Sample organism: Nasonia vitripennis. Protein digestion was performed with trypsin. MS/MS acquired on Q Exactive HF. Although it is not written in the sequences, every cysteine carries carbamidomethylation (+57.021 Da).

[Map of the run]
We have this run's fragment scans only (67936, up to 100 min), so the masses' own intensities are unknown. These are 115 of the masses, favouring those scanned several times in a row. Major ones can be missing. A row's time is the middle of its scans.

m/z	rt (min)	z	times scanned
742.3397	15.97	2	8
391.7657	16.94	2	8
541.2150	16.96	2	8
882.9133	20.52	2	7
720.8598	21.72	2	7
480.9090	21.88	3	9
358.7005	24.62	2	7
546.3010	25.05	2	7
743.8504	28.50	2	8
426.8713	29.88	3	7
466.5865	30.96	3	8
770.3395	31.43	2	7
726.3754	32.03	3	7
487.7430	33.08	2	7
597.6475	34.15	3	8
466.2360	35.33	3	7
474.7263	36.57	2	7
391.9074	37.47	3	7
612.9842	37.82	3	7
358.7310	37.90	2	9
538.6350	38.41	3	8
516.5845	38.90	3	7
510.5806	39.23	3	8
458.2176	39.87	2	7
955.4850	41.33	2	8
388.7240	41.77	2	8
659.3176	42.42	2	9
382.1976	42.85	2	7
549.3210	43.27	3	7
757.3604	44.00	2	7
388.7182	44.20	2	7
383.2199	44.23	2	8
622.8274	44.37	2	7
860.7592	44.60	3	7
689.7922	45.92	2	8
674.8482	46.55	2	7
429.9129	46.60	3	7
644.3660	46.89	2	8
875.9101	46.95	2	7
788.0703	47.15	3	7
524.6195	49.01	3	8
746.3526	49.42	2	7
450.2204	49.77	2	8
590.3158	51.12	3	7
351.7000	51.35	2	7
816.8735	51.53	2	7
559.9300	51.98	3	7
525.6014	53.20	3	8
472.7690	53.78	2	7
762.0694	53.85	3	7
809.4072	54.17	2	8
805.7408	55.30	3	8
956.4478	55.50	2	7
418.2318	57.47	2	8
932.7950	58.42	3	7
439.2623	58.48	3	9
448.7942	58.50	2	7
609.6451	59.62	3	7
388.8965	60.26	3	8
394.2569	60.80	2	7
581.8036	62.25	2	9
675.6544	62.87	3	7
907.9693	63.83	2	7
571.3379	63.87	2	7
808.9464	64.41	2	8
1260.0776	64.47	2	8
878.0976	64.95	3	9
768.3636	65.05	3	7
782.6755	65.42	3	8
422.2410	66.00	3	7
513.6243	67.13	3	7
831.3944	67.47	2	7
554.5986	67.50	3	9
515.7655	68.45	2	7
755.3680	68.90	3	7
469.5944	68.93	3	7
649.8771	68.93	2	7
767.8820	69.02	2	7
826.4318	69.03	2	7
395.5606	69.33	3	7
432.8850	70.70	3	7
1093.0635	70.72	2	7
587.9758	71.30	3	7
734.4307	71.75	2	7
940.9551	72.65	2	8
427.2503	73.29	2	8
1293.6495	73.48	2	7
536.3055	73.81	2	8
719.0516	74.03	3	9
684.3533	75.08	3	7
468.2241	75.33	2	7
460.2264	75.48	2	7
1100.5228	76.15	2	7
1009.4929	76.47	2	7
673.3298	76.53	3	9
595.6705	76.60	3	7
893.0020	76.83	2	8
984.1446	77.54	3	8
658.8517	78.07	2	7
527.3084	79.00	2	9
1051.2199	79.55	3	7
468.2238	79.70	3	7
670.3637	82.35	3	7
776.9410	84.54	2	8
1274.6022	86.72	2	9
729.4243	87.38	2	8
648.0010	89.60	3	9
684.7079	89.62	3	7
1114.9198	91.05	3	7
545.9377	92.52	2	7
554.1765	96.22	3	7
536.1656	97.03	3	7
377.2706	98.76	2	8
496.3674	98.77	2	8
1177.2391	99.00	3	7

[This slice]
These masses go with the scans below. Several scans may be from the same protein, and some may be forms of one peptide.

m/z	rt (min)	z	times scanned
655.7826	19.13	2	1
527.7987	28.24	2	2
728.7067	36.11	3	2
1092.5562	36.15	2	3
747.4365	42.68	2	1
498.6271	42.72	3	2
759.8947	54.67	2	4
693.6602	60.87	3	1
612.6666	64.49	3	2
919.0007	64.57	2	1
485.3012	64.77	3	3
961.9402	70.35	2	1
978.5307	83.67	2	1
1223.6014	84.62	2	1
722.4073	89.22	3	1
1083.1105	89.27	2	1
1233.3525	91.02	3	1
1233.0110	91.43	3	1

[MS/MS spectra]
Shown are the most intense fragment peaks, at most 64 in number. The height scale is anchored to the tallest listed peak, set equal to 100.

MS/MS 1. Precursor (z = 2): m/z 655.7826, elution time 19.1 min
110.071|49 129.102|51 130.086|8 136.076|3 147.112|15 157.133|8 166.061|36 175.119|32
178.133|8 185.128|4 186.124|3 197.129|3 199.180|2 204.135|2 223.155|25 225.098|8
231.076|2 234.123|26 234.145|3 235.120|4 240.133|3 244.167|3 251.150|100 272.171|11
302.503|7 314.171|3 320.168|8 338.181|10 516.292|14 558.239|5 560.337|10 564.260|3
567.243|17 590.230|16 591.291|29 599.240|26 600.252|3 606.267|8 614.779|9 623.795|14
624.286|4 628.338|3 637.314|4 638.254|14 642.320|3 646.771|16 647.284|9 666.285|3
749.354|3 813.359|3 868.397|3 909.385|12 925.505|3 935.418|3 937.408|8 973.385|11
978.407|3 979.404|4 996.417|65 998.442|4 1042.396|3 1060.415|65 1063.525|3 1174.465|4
Peptide call: LHSCFQTM[Oxidation]DR
Est. probability: 99%
Next best: none
Peak labels: 251.15 = b2, 1060.42 = y8, 996.42 = y8-CH4SO, 110.07 = imm. H, 175.12 = y1, 599.24 = y9++, 223.16 = a2, 567.24 = y9-CH4SO++, 590.23 = y9-H2O++, 646.77 = parent-H2O++, 909.39 = y7-CH4SO, 973.39 = y7, 338.18 = b3, 320.17 = b3-H2O, 225.10 = int. HS, 813.36 = y6, 1042.40 = y8-H2O, 666.29 = y5, 749.35 = y6-CH4SO

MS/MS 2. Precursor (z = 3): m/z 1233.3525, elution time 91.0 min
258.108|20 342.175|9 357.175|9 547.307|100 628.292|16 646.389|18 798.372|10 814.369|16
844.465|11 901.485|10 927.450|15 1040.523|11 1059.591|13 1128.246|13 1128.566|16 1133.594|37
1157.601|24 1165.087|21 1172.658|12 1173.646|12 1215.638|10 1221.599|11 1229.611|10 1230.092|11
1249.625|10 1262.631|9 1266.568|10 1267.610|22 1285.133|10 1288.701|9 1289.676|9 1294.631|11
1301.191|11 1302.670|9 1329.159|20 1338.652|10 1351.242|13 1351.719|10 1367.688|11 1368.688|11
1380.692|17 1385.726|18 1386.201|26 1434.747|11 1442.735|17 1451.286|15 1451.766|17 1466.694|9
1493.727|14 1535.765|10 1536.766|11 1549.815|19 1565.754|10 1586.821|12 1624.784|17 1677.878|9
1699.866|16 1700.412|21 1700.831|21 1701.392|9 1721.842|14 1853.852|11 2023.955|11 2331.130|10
Peptide call: ILAPEGSQAEVGDLIAIIVEKDFDLSNIVVPTTTK with an M+2 precursor
Est. probability: 45%
Next best: ILAPEGSQAEVGDLIAIIVEKDFDLSN[Deamidated]IVVPTTTK with an M+1 precursor, probability 10%; something unlisted, probability 45%
Peak labels for the leading candidate: 547.31 = y5, 1133.59 = y32+++, 1267.61 = b13, 1549.82 = y14, 646.39 = y6, 1380.69 = b14, 1699.87 = y32++, 1059.59 = y10, 1586.82 = y30++, 1301.19 = y24++, 1249.63 = b13-H2O, 1677.88 = b17, 357.18 = int. AEVG, 1262.63 = b24++

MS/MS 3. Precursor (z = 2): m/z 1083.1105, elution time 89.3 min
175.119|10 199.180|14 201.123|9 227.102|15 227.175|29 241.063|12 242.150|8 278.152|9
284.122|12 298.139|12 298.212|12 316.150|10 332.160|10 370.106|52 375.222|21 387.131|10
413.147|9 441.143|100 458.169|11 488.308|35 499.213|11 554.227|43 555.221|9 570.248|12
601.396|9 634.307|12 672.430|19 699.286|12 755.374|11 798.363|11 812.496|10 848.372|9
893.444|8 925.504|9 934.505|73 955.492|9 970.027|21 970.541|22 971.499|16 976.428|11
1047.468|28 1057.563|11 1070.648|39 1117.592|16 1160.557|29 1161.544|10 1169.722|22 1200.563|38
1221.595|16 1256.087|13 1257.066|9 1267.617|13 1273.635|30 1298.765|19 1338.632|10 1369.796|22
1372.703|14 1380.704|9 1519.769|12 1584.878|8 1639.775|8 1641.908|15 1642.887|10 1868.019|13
Peptide call: ILAPEGSQAEVGDLIAIIVEK
Est. probability: 99%
Next best: none
Peak labels: 934.51 = y18++, 1070.65 = y10, 488.31 = y4, 227.18 = b2, 1369.80 = y13, 1169.72 = y11, 375.22 = y3, 970.03 = y19++, 1298.77 = y12, 672.43 = y6, 1641.91 = y16, 199.18 = a2, 1868.02 = y18, 1267.62 = b13, 298.21 = b3, 298.14 = int. APE, 284.12 = int. PEG, 499.21 = int. PEGSQ, 601.40 = y5, 1380.70 = b14, 925.50 = y18-H2O++, 1584.88 = y15

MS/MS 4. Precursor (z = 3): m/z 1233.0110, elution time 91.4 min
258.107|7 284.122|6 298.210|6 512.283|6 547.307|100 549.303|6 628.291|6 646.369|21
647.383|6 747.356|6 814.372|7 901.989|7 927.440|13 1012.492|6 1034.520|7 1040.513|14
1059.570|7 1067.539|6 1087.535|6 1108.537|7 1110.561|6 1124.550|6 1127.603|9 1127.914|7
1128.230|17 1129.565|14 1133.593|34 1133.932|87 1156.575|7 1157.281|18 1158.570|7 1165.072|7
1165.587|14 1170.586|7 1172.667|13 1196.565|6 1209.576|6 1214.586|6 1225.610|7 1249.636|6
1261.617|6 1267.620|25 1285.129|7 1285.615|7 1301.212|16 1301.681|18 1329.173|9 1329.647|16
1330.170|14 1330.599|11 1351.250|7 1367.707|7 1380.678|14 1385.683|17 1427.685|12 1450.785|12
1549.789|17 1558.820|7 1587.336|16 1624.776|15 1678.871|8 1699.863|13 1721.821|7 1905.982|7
Peptide call: ILAPEGSQAEVGDLIAIIVEKDFDLSNIVVPTTTK with an M+1 precursor
Est. probability: 85%
Next best: ILAPEGSQ[Deamidated]AEVGDLIAIIVEKDFDLSNIVVPTTTK, probability 5%
Peak labels for the leading candidate: 547.31 = y5, 1133.93 = y32+++ isotope, 1133.59 = y32+++, 1267.62 = b13, 646.37 = y6, 1549.79 = y14, 1301.21 = y24++, 1380.68 = b14, 1699.86 = y32++, 1172.67 = y11, 1450.79 = y27++, 1905.98 = y17, 284.12 = int. PEG, 298.21 = b3

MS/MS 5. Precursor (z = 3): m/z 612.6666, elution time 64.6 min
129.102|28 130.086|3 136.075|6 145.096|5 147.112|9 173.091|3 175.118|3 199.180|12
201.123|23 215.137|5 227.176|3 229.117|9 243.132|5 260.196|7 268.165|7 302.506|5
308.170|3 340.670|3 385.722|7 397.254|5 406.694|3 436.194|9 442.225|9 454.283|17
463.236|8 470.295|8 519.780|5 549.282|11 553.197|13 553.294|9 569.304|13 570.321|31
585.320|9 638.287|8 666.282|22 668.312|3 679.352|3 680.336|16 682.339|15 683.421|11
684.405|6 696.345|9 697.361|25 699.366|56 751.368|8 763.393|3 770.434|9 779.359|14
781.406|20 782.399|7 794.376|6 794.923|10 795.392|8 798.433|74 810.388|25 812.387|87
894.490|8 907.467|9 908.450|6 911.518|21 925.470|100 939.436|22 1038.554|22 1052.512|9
Peptide call: DLKLDNVLLDQDGHIK
Est. probability: 99%
Next best: none
Peak labels: 925.47 = y8, 812.39 = y7, 798.43 = b7, 699.37 = b6, 570.32 = b10++, 129.10 = y1-H2O, 697.36 = y6, 201.12 = a2, 1038.55 = y9, 911.52 = b8, 781.41 = b7-NH3, 680.34 = y6-NH3, 682.34 = b6-NH3, 569.30 = y5, 199.18 = int. LL-CO, 907.47 = y8-H2O, 147.11 = y1, 585.32 = b5, 229.12 = b2, 770.43 = a7, 442.23 = int. LDNV, 470.30 = b4, 894.49 = b8-NH3, 463.24 = y8++, 260.20 = y2, 794.38 = y7-H2O, 908.45 = y8-NH3, 397.25 = y3, 519.78 = y9++, 130.09 = y1-NH3, 340.67 = y6-NH3++, 227.18 = int. LL, 679.35 = y6-H2O, 406.69 = y7++, 308.17 = int. GHI

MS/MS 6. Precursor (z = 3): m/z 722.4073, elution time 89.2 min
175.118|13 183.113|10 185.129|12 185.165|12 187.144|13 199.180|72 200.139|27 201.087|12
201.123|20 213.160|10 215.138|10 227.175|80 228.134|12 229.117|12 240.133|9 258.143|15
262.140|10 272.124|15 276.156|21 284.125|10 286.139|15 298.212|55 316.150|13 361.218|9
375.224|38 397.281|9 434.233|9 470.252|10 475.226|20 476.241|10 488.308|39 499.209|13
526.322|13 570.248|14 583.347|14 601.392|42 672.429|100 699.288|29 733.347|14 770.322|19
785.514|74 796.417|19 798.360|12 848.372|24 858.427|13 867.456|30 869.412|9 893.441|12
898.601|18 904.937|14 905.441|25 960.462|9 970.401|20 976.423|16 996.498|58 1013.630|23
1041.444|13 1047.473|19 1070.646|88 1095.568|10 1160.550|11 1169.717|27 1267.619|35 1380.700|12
Same neutral mass as scan 3, at another charge and at about the same time. Shared peaks include scan 3's b13, b14, y3, y4, y5, y6, y10 and y11.
Peptide call: ILAPEGSQAEVGDLIAIIVEK
Est. probability: 99%
Next best: none
Peak labels: 672.43 = y6, 1070.65 = y10, 227.18 = b2, 785.51 = y7, 199.18 = a2, 996.50 = b10, 298.21 = b3, 601.39 = y5, 488.31 = y4, 375.22 = y3, 1267.62 = b13, 867.46 = b9, 1169.72 = y11, 1013.63 = y9, 276.16 = y2, 201.12 = int. EV-CO, 796.42 = b8, 898.60 = y8, 272.12 = int. VGD, 258.14 = y2-H2O, 286.14 = int. EVG, 570.25 = int. PEGSQA, 1380.70 = b14, 201.09 = int. AE, 229.12 = int. EV, 185.13 = int. LA, 185.17 = int. IV-CO, 1095.57 = b11, 213.16 = int. IV, 284.13 = int. PEG, 397.28 = int. AIIV

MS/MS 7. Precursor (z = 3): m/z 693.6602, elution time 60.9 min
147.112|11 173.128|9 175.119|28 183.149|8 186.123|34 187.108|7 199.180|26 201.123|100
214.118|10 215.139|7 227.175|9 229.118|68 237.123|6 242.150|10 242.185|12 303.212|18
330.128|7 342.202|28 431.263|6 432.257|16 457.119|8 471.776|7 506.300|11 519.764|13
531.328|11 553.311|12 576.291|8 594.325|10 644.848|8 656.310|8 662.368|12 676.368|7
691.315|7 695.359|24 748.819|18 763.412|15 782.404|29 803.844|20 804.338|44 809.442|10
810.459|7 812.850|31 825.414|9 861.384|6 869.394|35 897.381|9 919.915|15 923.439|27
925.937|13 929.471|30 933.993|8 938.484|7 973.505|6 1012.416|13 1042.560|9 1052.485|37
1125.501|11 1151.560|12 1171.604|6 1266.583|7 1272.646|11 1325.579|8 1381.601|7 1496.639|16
Peptide call: DIIIQDDDVECTMVEKR
Est. probability: 99%
Next best: none
Peak labels: 201.12 = a2, 229.12 = b2, 804.34 = y13-NH3++, 1052.49 = y8, 869.39 = y14++, 812.85 = y13++, 342.20 = b3, 175.12 = y1, 923.44 = y7, 199.18 = int. II-CO, 803.84 = y13-H2O++, 748.82 = y12++, 303.21 = y2, 1496.64 = y12, 432.26 = y3, 763.41 = y6, 925.94 = y15++, 1151.56 = y9, 662.37 = y5, 531.33 = y4, 242.15 = int. IQ, 227.18 = int. II, 1266.58 = y10, 691.32 = y11++, 1381.60 = y11, 330.13 = int. DDV
Looks chimeric with: NVTKDHITEIFSTYGNIK, 3+, precursor 694.03. Ions: 147.11 = y1, 214.12 = b2, 431.26 = y4, 594.33 = y5, 782.40 = y7, 929.47 = y8, 1042.56 = y9, 1171.60 = y10, 1272.65 = y11

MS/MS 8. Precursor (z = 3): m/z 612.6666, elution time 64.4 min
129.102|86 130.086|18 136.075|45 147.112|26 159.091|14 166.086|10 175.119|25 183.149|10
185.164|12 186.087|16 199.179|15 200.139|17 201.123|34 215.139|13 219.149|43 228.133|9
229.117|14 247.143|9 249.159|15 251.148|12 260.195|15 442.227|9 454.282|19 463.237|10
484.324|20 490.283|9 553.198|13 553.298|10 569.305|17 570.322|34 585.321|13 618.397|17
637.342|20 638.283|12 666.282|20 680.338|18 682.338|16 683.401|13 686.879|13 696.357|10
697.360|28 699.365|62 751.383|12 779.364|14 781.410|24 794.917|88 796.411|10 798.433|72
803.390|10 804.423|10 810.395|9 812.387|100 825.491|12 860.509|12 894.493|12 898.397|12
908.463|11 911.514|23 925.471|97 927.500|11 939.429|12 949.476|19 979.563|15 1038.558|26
Same precursor as scan 5 and at about the same time. Shared peaks include scan 5's y1, y2, y5, y6, y7, y8, y8++ and y9.
Peptide call: DLKLDNVLLDQDGHIK
Est. probability: 99%
Next best: none
Peak labels: 812.39 = y7, 925.47 = y8, 129.10 = y1-H2O, 798.43 = b7, 699.37 = b6, 570.32 = b10++, 201.12 = a2, 697.36 = y6, 147.11 = y1, 1038.56 = y9, 781.41 = b7-NH3, 911.51 = b8, 454.28 = y4, 680.34 = y6-NH3, 130.09 = y1-NH3, 569.31 = y5, 682.34 = b6-NH3, 260.20 = y2, 229.12 = b2, 585.32 = b5, 251.15 = int. HI, 894.49 = b8-NH3, 463.24 = y8++, 442.23 = int. LDNV

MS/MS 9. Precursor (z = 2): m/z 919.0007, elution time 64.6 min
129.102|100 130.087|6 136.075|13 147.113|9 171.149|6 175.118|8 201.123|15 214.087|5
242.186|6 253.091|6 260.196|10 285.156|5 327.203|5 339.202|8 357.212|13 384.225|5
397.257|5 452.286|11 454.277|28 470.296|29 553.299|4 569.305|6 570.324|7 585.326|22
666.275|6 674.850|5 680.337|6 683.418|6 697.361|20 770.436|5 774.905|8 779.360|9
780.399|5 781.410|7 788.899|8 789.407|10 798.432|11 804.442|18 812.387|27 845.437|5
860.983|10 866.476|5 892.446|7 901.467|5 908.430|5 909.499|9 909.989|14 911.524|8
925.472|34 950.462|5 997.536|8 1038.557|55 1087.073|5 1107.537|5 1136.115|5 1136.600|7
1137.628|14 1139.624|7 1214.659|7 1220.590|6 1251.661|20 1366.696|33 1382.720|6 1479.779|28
Peptide call: DLKLDNVLLDQDGHIK with an M+1 precursor
Est. probability: 99%
Next best: none
Peak labels: 129.10 = y1-H2O, 1038.56 = y9, 925.47 = y8, 1366.70 = y12, 470.30 = b4, 454.28 = y4, 1479.78 = y13, 812.39 = y7, 585.33 = b5, 1251.66 = y11, 697.36 = y6, 804.44 = y14++, 201.12 = a2, 1137.63 = y10, 909.99 = parent-NH3++, 357.21 = b3, 798.43 = b7, 452.29 = b4-H2O, 789.41 = b14++ isotope, 860.98 = y15++, 260.20 = y2, 909.50 = parent-H2O++, 147.11 = y1, 788.90 = b14++, 911.52 = b8, 339.20 = b3-H2O, 570.32 = b10++, 1139.62 = b10, 781.41 = b7-NH3, 680.34 = y6-NH3, 569.31 = y5, 1382.72 = b12, 242.19 = y2-H2O, 130.09 = y1-NH3, 770.44 = a7, 845.44 = b15++, 397.26 = y3, 780.40 = b14-NH3++, 674.85 = y12-H2O++, 327.20 = int. NVL

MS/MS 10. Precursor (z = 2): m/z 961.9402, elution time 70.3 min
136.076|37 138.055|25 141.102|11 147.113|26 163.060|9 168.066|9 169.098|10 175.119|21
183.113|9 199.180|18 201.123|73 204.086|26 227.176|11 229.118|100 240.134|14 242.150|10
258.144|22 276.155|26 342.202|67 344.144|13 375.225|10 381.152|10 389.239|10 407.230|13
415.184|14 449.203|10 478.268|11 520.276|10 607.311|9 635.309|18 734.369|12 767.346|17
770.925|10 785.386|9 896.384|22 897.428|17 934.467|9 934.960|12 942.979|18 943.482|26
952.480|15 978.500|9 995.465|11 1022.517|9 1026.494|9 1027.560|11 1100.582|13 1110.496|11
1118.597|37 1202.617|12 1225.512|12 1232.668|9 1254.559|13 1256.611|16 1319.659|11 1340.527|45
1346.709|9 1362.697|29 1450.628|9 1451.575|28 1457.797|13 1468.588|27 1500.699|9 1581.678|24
Against scan 7, this peptide measures about 156.09 Da lighter. Shared peaks include scan 7's b2 and b3. Moved by the same mass: that scan's y3 to 276.16 (y2 here), y6 to 607.31 (y5 here), y7 to 767.35 (y6 here), y8 to 896.38 (y7 here), y9 to 995.47 (y8 here).
Peptide call: DIIIQDDDVECTMVEK
Est. probability: 99%
Next best: none
Peak labels: 229.12 = b2, 201.12 = a2, 342.20 = b3, 1340.53 = y11, 1451.58 = y12-NH3, 1468.59 = y12, 276.16 = y2, 147.11 = y1, 1581.68 = y13, 258.14 = y2-H2O, 896.38 = y7, 199.18 = int. II-CO, 767.35 = y6, 344.14 = int. DVE, 1225.51 = y10, 995.47 = y8, 227.18 = int. II, 375.23 = y3, 242.15 = int. IQ, 607.31 = y5

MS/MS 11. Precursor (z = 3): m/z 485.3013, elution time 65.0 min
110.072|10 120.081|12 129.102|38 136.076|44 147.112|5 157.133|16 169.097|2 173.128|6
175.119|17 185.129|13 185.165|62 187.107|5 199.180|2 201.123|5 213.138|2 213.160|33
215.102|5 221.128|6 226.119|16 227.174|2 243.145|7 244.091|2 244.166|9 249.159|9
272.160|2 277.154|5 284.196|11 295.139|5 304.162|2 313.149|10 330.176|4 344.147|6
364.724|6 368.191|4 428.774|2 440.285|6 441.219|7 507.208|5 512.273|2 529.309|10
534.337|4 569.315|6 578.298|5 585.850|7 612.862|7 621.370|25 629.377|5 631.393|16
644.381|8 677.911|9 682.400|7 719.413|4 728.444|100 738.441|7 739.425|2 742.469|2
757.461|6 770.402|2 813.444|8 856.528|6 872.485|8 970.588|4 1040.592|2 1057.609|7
Peptide call: VLALSNKPPFLVR
Est. probability: 99%
Next best: none
Peak labels: 728.44 = y6, 185.17 = a2, 213.16 = b2, 621.37 = y11++, 175.12 = y1, 157.13 = int. LA-CO, 631.39 = y5, 185.13 = int. LA, 120.08 = imm. F, 284.20 = b3, 529.31 = y9++, 677.91 = y12++, 612.86 = y11-NH3++, 243.15 = int. NK, 1057.61 = y9, 585.85 = y10++, 856.53 = y7, 173.13 = int. LS-CO, 364.72 = y6++, 201.12 = int. LS, 330.18 = int. SNK, 534.34 = y4, 970.59 = y8, 272.16 = int. ALS, 428.77 = y7++, 1040.59 = y9-NH3

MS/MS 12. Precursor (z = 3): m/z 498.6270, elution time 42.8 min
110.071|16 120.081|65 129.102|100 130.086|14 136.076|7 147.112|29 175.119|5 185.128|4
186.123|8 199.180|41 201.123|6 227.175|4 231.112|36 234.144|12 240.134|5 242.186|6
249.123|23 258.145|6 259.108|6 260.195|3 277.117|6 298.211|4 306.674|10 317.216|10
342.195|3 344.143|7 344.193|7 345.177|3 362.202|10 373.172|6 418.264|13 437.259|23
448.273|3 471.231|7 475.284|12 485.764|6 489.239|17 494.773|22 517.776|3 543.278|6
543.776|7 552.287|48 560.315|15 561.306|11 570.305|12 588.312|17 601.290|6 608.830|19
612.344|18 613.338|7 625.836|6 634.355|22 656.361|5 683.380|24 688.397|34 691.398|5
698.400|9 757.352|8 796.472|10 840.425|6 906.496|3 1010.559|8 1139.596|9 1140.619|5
Peptide call: LLKEDVLAHIQSK
Est. probability: 99%
Next best: none
Peak labels: 129.10 = y1-H2O, 199.18 = a2, 147.11 = y1, 683.38 = y6, 634.36 = y11++, 612.34 = y5, 110.07 = imm. H, 130.09 = y1-NH3, 475.28 = y4, 234.14 = y2, 570.31 = y10++, 561.31 = y10-H2O++, 306.67 = y5++, 796.47 = y7, 362.20 = y3, 1139.60 = y10, 698.40 = b6, 1010.56 = y9, 344.19 = y3-H2O, 344.14 = int. EDV, 373.17 = int. KED, 625.84 = y11-NH3++, 227.18 = b2, 345.18 = y3-NH3, 342.20 = y6++, 448.27 = y8++

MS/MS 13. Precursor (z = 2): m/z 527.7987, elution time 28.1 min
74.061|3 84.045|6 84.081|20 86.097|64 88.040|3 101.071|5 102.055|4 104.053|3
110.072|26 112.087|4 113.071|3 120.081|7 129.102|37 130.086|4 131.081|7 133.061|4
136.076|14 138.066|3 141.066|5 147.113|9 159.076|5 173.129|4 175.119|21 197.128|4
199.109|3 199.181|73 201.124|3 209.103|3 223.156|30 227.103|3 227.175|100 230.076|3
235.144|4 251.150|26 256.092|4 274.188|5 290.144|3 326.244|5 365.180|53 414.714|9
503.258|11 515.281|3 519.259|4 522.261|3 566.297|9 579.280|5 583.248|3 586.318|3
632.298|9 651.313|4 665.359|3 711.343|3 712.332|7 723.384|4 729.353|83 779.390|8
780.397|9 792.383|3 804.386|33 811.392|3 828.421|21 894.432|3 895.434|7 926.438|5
Peptide call: IIVPEGNNAK
Est. probability: 99%
Next best: none
Peak labels: 227.18 = b2, 729.35 = y7, 199.18 = a2, 86.10 = imm. L/I, 365.18 = y7++, 129.10 = y1-H2O, 828.42 = y8, 84.08 = imm. K-NH3, 503.26 = y5, 147.11 = y1, 632.30 = y6, 414.71 = y8++, 712.33 = y7-NH3, 84.05 = imm. E-H2O, 326.24 = b3, 102.06 = imm. E, 130.09 = y1-NH3, 197.13 = int. VP, 583.25 = int. PEGNNA, 711.34 = y7-H2O, 811.39 = y8-NH3, 201.12 = y2-NH3, 227.10 = int. PE, 199.11 = int. PE-CO

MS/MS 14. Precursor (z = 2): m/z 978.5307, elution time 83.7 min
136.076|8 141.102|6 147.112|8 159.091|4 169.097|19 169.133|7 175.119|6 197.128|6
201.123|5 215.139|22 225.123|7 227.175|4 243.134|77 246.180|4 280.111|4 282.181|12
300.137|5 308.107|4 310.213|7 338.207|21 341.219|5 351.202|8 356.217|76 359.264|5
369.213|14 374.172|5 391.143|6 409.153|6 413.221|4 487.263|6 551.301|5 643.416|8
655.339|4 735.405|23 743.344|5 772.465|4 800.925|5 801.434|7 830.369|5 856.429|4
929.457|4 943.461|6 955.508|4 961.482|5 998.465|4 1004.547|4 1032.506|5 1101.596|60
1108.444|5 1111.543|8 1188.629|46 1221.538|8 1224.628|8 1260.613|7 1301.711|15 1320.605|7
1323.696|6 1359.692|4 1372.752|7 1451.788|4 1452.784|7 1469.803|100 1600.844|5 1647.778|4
Peptide call: ELLMPALSPTMENGIIVK
Est. probability: 99%
Next best: none
Peak labels: 1469.80 = y14, 243.13 = b2, 356.22 = b3, 1101.60 = y10, 1188.63 = y11, 735.41 = y14++, 215.14 = a2, 338.21 = b3-H2O, 169.10 = int. PA, 1301.71 = y12, 369.21 = int. PALS, 282.18 = int. PAL, 643.42 = y6, 147.11 = y1, 1372.75 = y13, 225.12 = b2-H2O, 1452.78 = y14-NH3, 801.43 = y15++ isotope, 487.26 = b4, 141.10 = int. PA-CO, 1600.84 = y15, 800.93 = y15++, 359.26 = y3, 551.30 = y10++, 300.14 = int. MPA, 201.12 = int. LS, 246.18 = y2, 772.47 = y7, 227.18 = int. LL, 1004.55 = y9, 413.22 = int. LMPA, 1451.79 = y14-H2O
Looks chimeric with: VPLCQVDLAQTIEEWR, 2+, precursor 979.01. Ions: 175.12 = y1, 197.13 = b2, 310.21 = b3, 1032.51 = y8, 1260.61 = y10, 1359.69 = y11, 1647.78 = y13

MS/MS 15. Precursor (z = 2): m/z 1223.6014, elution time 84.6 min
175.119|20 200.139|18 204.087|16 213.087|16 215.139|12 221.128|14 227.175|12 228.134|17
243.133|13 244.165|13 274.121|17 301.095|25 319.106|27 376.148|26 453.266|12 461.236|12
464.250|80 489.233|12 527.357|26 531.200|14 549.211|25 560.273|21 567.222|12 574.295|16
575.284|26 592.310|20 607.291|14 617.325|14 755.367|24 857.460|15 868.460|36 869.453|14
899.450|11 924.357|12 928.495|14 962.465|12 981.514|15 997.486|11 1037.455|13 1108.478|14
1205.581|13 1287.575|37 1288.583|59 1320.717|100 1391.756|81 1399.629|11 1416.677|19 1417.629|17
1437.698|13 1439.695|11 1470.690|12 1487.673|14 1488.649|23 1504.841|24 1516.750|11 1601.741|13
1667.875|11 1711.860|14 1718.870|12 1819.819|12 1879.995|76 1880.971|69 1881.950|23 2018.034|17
Peptide call: TFCGTPDYIAPEIILYQPYGK
Est. probability: 90%
Next best: none
Peak labels: 1320.72 = y11, 1391.76 = y12, 464.25 = y4, 1880.00 = y16, 868.46 = y7, 319.11 = int. CGT, 376.15 = int. PDY, 575.28 = y5-NH3, 549.21 = b5-H2O, 301.10 = int. CGT-H2O, 755.37 = y6, 1504.84 = y13, 560.27 = int. PDYIA, 592.31 = y5, 221.13 = a2, 1108.48 = b10-H2O, 1037.46 = b9-H2O, 924.36 = b8-H2O, 567.22 = b5, 489.23 = int. PDYI

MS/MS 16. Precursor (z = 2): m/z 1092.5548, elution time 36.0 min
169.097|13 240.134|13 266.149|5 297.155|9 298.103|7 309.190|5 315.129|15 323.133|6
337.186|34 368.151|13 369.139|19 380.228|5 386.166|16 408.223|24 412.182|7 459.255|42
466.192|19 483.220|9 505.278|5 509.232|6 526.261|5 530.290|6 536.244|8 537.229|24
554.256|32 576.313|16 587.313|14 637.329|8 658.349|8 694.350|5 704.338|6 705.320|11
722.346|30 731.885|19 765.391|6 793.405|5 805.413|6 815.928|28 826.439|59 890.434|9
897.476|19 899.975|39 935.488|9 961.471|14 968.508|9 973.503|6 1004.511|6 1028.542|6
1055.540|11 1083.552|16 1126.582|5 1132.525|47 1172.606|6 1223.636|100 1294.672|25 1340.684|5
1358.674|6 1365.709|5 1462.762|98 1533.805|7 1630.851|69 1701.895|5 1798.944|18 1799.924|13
Peptide call: QGQ[Deamidated]APAPAPAAPASAAPAAGAPSGAK
Est. probability: 90%
Next best: none
Peak labels: 1223.64 = y15, 1462.76 = y18, 1630.85 = y20, 826.44 = y10, 459.26 = y5, 899.98 = y22++, 337.19 = int. APAP, 554.26 = b6, 722.35 = b8, 815.93 = y20++, 1294.67 = y16, 408.22 = int. PAPAA, 537.23 = b6-NH3, 897.48 = y11, 369.14 = b4-NH3, 466.19 = b5-NH3, 731.89 = y18++, 1798.94 = y22, 386.17 = b4, 1083.55 = parent-H2O++, 315.13 = b3, 587.31 = y7, 961.47 = b11, 368.15 = b4-H2O, 240.13 = int. APA, 169.10 = int. AP, 705.32 = b8-NH3, 1055.54 = y13, 935.49 = y23++, 483.22 = b5, 297.16 = int. PAAG, 890.43 = b10, 968.51 = y12, 658.35 = y8, 536.24 = b6-H2O, 298.10 = b3-NH3, 1533.81 = y19, 530.29 = y6, 704.34 = b8-H2O, 1358.67 = b16, 694.35 = a8, 505.28 = int. PAPAPA, 266.15 = int. PAP, 1701.90 = y21, 526.26 = a6, 1365.71 = y17, 1126.58 = y14

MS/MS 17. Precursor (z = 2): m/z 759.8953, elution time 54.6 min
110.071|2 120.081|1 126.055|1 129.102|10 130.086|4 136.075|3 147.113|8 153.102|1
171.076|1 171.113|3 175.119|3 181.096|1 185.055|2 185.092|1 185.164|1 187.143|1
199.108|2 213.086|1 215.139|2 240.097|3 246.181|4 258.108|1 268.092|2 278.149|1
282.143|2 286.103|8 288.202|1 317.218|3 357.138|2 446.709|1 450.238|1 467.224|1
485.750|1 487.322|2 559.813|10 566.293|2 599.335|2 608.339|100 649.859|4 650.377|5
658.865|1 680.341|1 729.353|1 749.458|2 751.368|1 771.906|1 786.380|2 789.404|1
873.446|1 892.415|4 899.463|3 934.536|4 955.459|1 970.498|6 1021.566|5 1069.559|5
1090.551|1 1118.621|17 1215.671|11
Peptide call: DSTPPSGQVYGLAVK
Est. probability: 99%
Next best: none
Peak labels: 608.34 = y12++, 1118.62 = y11, 1215.67 = y12, 559.81 = y11++, 129.10 = y1-H2O, 286.10 = b3-H2O, 147.11 = y1, 1021.57 = y10, 649.86 = y13-H2O++, 246.18 = y2, 130.09 = y1-NH3, 934.54 = y9, 317.22 = y3, 171.11 = int. GL, 136.08 = imm. Y, 487.32 = y5, 749.46 = y7, 185.06 = b2-H2O, 566.29 = int. PPSGQV, 199.11 = int. TP, 599.34 = y12-H2O++, 282.14 = int. PPS, 181.10 = int. TP-H2O, 467.22 = int. PPSGQ, 185.09 = int. PS, 658.87 = y13++

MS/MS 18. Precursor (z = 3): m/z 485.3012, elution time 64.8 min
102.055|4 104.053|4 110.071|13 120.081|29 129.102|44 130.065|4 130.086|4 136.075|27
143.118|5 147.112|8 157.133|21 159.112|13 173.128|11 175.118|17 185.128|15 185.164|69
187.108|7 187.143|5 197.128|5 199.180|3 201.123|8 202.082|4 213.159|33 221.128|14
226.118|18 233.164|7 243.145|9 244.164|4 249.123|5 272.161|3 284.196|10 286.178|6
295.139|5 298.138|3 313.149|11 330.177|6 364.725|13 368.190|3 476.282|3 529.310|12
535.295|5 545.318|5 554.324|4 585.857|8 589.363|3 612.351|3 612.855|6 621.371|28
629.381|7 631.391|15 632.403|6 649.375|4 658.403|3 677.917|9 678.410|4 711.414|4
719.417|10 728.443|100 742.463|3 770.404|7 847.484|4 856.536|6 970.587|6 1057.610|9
The same precursor as scan 11 and at about the same time. The peaks in common include that scan's y6++, y7, y8, y9, y9++, y10++, y11++ and y12++.
Peptide call: VLALSNKPPFLVR
Est. probability: 99%
Next best: none
Peak labels: 728.44 = y6, 185.16 = a2, 213.16 = b2, 120.08 = imm. F, 621.37 = y11++, 157.13 = int. LA-CO, 175.12 = y1, 631.39 = y5, 185.13 = int. LA, 364.73 = y6++, 529.31 = y9++, 173.13 = int. LS-CO, 284.20 = b3, 1057.61 = y9, 677.92 = y12++, 243.15 = int. NK, 201.12 = int. LS, 585.86 = y10++, 856.54 = y7, 330.18 = int. SNK, 970.59 = y8, 612.86 = y11-NH3++, 202.08 = int. SN, 711.41 = y6-NH3, 272.16 = int. ALS

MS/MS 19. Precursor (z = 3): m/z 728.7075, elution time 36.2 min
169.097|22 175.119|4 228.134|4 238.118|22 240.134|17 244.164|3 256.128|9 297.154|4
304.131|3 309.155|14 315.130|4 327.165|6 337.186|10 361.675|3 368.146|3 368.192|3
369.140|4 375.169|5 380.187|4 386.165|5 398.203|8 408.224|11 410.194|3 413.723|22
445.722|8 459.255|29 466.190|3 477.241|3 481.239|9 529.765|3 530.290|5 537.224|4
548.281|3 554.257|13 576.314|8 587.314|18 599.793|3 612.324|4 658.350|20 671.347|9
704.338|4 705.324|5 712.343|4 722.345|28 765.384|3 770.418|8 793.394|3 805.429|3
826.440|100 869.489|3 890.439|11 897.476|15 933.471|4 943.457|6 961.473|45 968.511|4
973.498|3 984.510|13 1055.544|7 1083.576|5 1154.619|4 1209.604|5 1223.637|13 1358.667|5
The same neutral mass as scan 16, in a different charge state and at about the same time. The peaks in common include scan 16's y6, y7, y8, y10, y11, y12, y13 and y15.
Peptide call: QGQ[Deamidated]APAPAPAAPASAAPAAGAPSGAK
Est. probability: 95%
Next best: none
Peak labels: 826.44 = y10, 961.47 = b11, 459.26 = y5, 722.35 = b8, 413.72 = y10++, 238.12 = int. PAS-H2O, 169.10 = int. AP, 658.35 = y8, 587.31 = y7, 240.13 = int. APA, 897.48 = y11, 1223.64 = y15, 554.26 = b6, 408.22 = int. PAPAA, 890.44 = b10, 337.19 = int. APAP, 256.13 = int. PAS, 398.20 = int. PASAA, 1055.54 = y13, 943.46 = b11-H2O, 327.17 = int. APAS, 386.17 = b4, 705.32 = b8-NH3, 530.29 = y6, 1358.67 = b16, 537.22 = b6-NH3, 315.13 = b3, 704.34 = b8-H2O, 968.51 = y12, 933.47 = a11, 297.15 = int. PAAG, 612.32 = y15++, 369.14 = b4-NH3, 466.19 = b5-NH3, 368.19 = int. PAAGA

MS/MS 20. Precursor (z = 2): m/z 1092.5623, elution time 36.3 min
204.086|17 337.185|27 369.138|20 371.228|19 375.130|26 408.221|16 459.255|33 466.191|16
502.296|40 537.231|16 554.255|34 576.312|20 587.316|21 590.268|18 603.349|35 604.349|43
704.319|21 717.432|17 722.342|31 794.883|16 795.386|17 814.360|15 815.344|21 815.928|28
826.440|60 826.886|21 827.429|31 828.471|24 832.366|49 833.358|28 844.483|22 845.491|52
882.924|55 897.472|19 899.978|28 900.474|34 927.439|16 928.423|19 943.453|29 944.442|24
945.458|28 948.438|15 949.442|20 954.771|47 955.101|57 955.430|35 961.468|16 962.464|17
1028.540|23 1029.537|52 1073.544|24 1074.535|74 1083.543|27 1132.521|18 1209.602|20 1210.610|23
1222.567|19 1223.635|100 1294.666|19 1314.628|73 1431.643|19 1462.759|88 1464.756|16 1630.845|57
Same neutral mass as scan 19, in a different charge state and at about the same time. Shared peaks include scan 19's b6, b8, b11, y5, y7, y10, y11 and y15.
Peptide call: QGQ[Deamidated]APAPAPAAPASAAPAAGAPSGAK
Est. probability: 85%
Next best: something unlisted, probability 15%
Peak labels: 1223.64 = y15, 1462.76 = y18, 826.44 = y10, 1630.85 = y20, 554.26 = b6, 900.47 = y22++ isotope, 459.26 = y5, 722.34 = b8, 943.45 = b11-H2O, 899.98 = y22++, 815.93 = y20++, 337.19 = int. APAP, 1083.54 = parent-H2O++, 944.44 = b11-NH3, 587.32 = y7, 369.14 = b4-NH3, 897.47 = y11, 1294.67 = y16, 962.46 = b11 isotope, 408.22 = int. PAPAA, 961.47 = b11, 537.23 = b6-NH3, 466.19 = b5-NH3

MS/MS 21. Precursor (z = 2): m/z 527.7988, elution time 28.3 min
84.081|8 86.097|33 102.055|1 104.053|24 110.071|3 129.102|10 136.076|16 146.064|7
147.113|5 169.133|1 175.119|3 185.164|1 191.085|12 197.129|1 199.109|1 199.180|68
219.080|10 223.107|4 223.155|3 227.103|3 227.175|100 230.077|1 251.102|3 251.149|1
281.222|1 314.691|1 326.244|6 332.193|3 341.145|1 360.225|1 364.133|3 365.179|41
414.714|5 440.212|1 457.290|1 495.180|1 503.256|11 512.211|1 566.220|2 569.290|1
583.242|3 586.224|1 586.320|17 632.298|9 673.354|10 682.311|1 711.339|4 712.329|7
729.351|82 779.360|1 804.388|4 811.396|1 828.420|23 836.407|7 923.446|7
The same precursor as scan 13 and at about the same time. Shared peaks include that scan's b3, y1, y5, y6, y7, y7++, y8 and y8++.
Peptide call: IIVPEGNNAK
Est. probability: 99%
Next best: none
Peak labels: 227.18 = b2, 729.35 = y7, 199.18 = a2, 365.18 = y7++, 86.10 = imm. L/I, 828.42 = y8, 503.26 = y5, 129.10 = y1-H2O, 632.30 = y6, 84.08 = imm. K-NH3, 712.33 = y7-NH3, 326.24 = b3, 147.11 = y1, 414.71 = y8++, 711.34 = y7-H2O, 583.24 = int. PEGNNA, 332.19 = y3, 227.10 = int. PE, 811.40 = y8-NH3, 169.13 = int. VP-CO, 199.11 = int. PE-CO, 197.13 = int. VP, 512.21 = int. PEGNN, 102.06 = imm. E
Looks chimeric with: MSYSPENVK, 2+, precursor 527.75. Ions: 219.08 = b2, 360.23 = y3, 586.32 = y5, 673.35 = y6, 923.45 = y8

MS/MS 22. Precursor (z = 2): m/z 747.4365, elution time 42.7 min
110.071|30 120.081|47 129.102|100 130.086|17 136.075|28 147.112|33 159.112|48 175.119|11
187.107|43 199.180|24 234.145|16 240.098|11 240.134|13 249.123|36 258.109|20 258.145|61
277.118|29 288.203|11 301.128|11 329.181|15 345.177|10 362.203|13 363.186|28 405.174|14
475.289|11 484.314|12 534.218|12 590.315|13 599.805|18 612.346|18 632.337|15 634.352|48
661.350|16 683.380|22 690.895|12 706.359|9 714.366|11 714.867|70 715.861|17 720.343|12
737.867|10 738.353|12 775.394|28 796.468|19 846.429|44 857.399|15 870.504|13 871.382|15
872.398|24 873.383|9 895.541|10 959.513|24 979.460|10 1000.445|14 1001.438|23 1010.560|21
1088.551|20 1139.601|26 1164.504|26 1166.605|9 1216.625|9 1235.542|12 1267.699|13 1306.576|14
The same neutral mass as scan 12, in a different charge state and at about the same time. Shared peaks include that scan's y3, y4, y5, y6, y7, y9, y10 and y11++.
Peptide call: LLKEDVLAHIQSK
Est. probability: 99%
Next best: none
Peak labels: 129.10 = y1-H2O, 634.35 = y11++, 147.11 = y1, 110.07 = imm. H, 1139.60 = y10, 199.18 = a2, 683.38 = y6, 1010.56 = y9, 796.47 = y7, 612.35 = y5, 130.09 = y1-NH3, 234.15 = y2, 329.18 = int. IQS, 362.20 = y3, 1267.70 = y11, 690.90 = y12++, 484.31 = b4, 475.29 = y4, 345.18 = y3-NH3, 895.54 = y8
Looks chimeric with: FEQELANANISEK, 2+, precursor 746.87. Ions: 277.12 = b2, 363.19 = y3, 405.17 = b3, 534.22 = b4, 590.32 = y5, 661.35 = y6, 775.39 = y7, 846.43 = y8, 959.51 = y9, 1088.55 = y10

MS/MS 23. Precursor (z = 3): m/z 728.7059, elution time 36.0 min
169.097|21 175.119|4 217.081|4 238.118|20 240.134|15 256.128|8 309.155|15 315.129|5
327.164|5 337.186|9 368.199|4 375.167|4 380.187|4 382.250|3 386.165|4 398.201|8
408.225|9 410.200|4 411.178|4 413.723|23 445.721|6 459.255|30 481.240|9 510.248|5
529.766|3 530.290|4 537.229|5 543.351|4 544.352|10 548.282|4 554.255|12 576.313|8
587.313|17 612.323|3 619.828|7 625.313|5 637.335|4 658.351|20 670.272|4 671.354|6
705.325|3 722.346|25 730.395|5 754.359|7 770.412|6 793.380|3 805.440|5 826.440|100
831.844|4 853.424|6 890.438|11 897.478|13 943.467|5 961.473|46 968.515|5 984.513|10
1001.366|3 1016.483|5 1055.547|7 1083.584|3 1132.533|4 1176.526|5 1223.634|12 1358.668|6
The same neutral mass as scan 16, in a different charge state and at about the same time. Shared peaks include scan 16's y6, y7, y8, y10, y11, y12, y13 and y15.
Peptide call: QGQ[Deamidated]APAPAPAAPASAAPAAGAPSGAK
Est. probability: 75%
Next best: Q[Deamidated]GQAPAPAPAAPASAAPAAGAPSGAK, probability 20%
Peak labels for the leading candidate: 826.44 = y10, 961.47 = b11, 459.26 = y5, 722.35 = b8, 413.72 = y10++, 169.10 = int. AP, 658.35 = y8, 238.12 = int. PAS-H2O, 587.31 = y7, 240.13 = int. APA, 897.48 = y11, 554.26 = b6, 1223.63 = y15, 890.44 = b10, 337.19 = int. APAP, 408.23 = int. PAPAA, 256.13 = int. PAS, 398.20 = int. PASAA, 1055.55 = y13, 1358.67 = b16, 943.47 = b11-H2O, 968.52 = y12, 327.16 = int. APAS, 315.13 = b3, 537.23 = b6-NH3, 386.17 = b4, 530.29 = y6, 705.33 = b8-NH3, 612.32 = y15++

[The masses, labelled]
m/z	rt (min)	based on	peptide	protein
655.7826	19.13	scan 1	LHSCFQTM[Oxidation]DR	Protein kinase C (A0A7M7LQG2)
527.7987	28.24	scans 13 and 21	IIVPEGNNAK	Dihydrolipoamide acetyltransferase component of pyruvate dehydrogenase complex (A0A7M7IP70)
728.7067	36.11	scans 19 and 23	QGQ[Deamidated]APAPAPAAPASAAPAAGAPSGAK	Dihydrolipoamide acetyltransferase component of pyruvate dehydrogenase complex (A0A7M7IP70)
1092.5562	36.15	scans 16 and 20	QGQ[Deamidated]APAPAPAAPASAAPAAGAPSGAK	Dihydrolipoamide acetyltransferase component of pyruvate dehydrogenase complex (A0A7M7IP70)
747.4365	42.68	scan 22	LLKEDVLAHIQSK	Dihydrolipoamide acetyltransferase component of pyruvate dehydrogenase complex (A0A7M7IP70)
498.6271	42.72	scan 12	LLKEDVLAHIQSK	Dihydrolipoamide acetyltransferase component of pyruvate dehydrogenase complex (A0A7M7IP70)
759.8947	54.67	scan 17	DSTPPSGQVYGLAVK	Dihydrolipoamide acetyltransferase component of pyruvate dehydrogenase complex (A0A7M7IP70)
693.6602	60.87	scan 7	DIIIQDDDVECTMVEKR	Protein kinase C (A0A7M7LQG2)
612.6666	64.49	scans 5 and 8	DLKLDNVLLDQDGHIK	Protein kinase C (A0A7M7LQG2)
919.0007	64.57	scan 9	DLKLDNVLLDQDGHIK with an M+1 precursor	Protein kinase C (A0A7M7LQG2)
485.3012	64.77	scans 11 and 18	VLALSNKPPFLVR	Protein kinase C (A0A7M7LQG2)
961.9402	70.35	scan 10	DIIIQDDDVECTMVEK	Protein kinase C (A0A7M7LQG2)
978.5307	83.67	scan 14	ELLMPALSPTMENGIIVK	Dihydrolipoamide acetyltransferase component of pyruvate dehydrogenase complex (A0A7M7IP70)
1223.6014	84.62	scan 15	TFCGTPDYIAPEIILYQPYGK	Protein kinase C (A0A7M7LQG2)
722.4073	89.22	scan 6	ILAPEGSQAEVGDLIAIIVEK	Dihydrolipoamide acetyltransferase component of pyruvate dehydrogenase complex (A0A7M7IP70)
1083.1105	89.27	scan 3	ILAPEGSQAEVGDLIAIIVEK	Dihydrolipoamide acetyltransferase component of pyruvate dehydrogenase complex (A0A7M7IP70)
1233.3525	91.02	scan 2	ILAPEGSQAEVGDLIAIIVEKDFDLSNIVVPTTTK with an M+2 precursor (only a guess)	Dihydrolipoamide acetyltransferase component of pyruvate dehydrogenase complex (A0A7M7IP70), if the peptide is right
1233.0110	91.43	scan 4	ILAPEGSQAEVGDLIAIIVEKDFDLSNIVVPTTTK with an M+1 precursor	Dihydrolipoamide acetyltransferase component of pyruvate dehydrogenase complex (A0A7M7IP70)

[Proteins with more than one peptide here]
- Scans 1, 5, 7, 8, 9, 10, 11, 15 and 18: 6 peptides of Protein kinase C (100116629, A0A7M7LQG2). These scans cover residues 379-418, 469-484 and 503-523 of its 674 residues.
- Scans 3, 4, 6, 12, 13, 14, 16, 17, 19, 20, 21, 22 and 23: 7 peptides of Dihydrolipoamide acetyltransferase component of pyruvate dehydrogenase complex (A0A7M7IP70). These scans cover residues 47-64, 102-111, 224-299 and 321-333 of its 603 residues. Scan 2 may belong here too.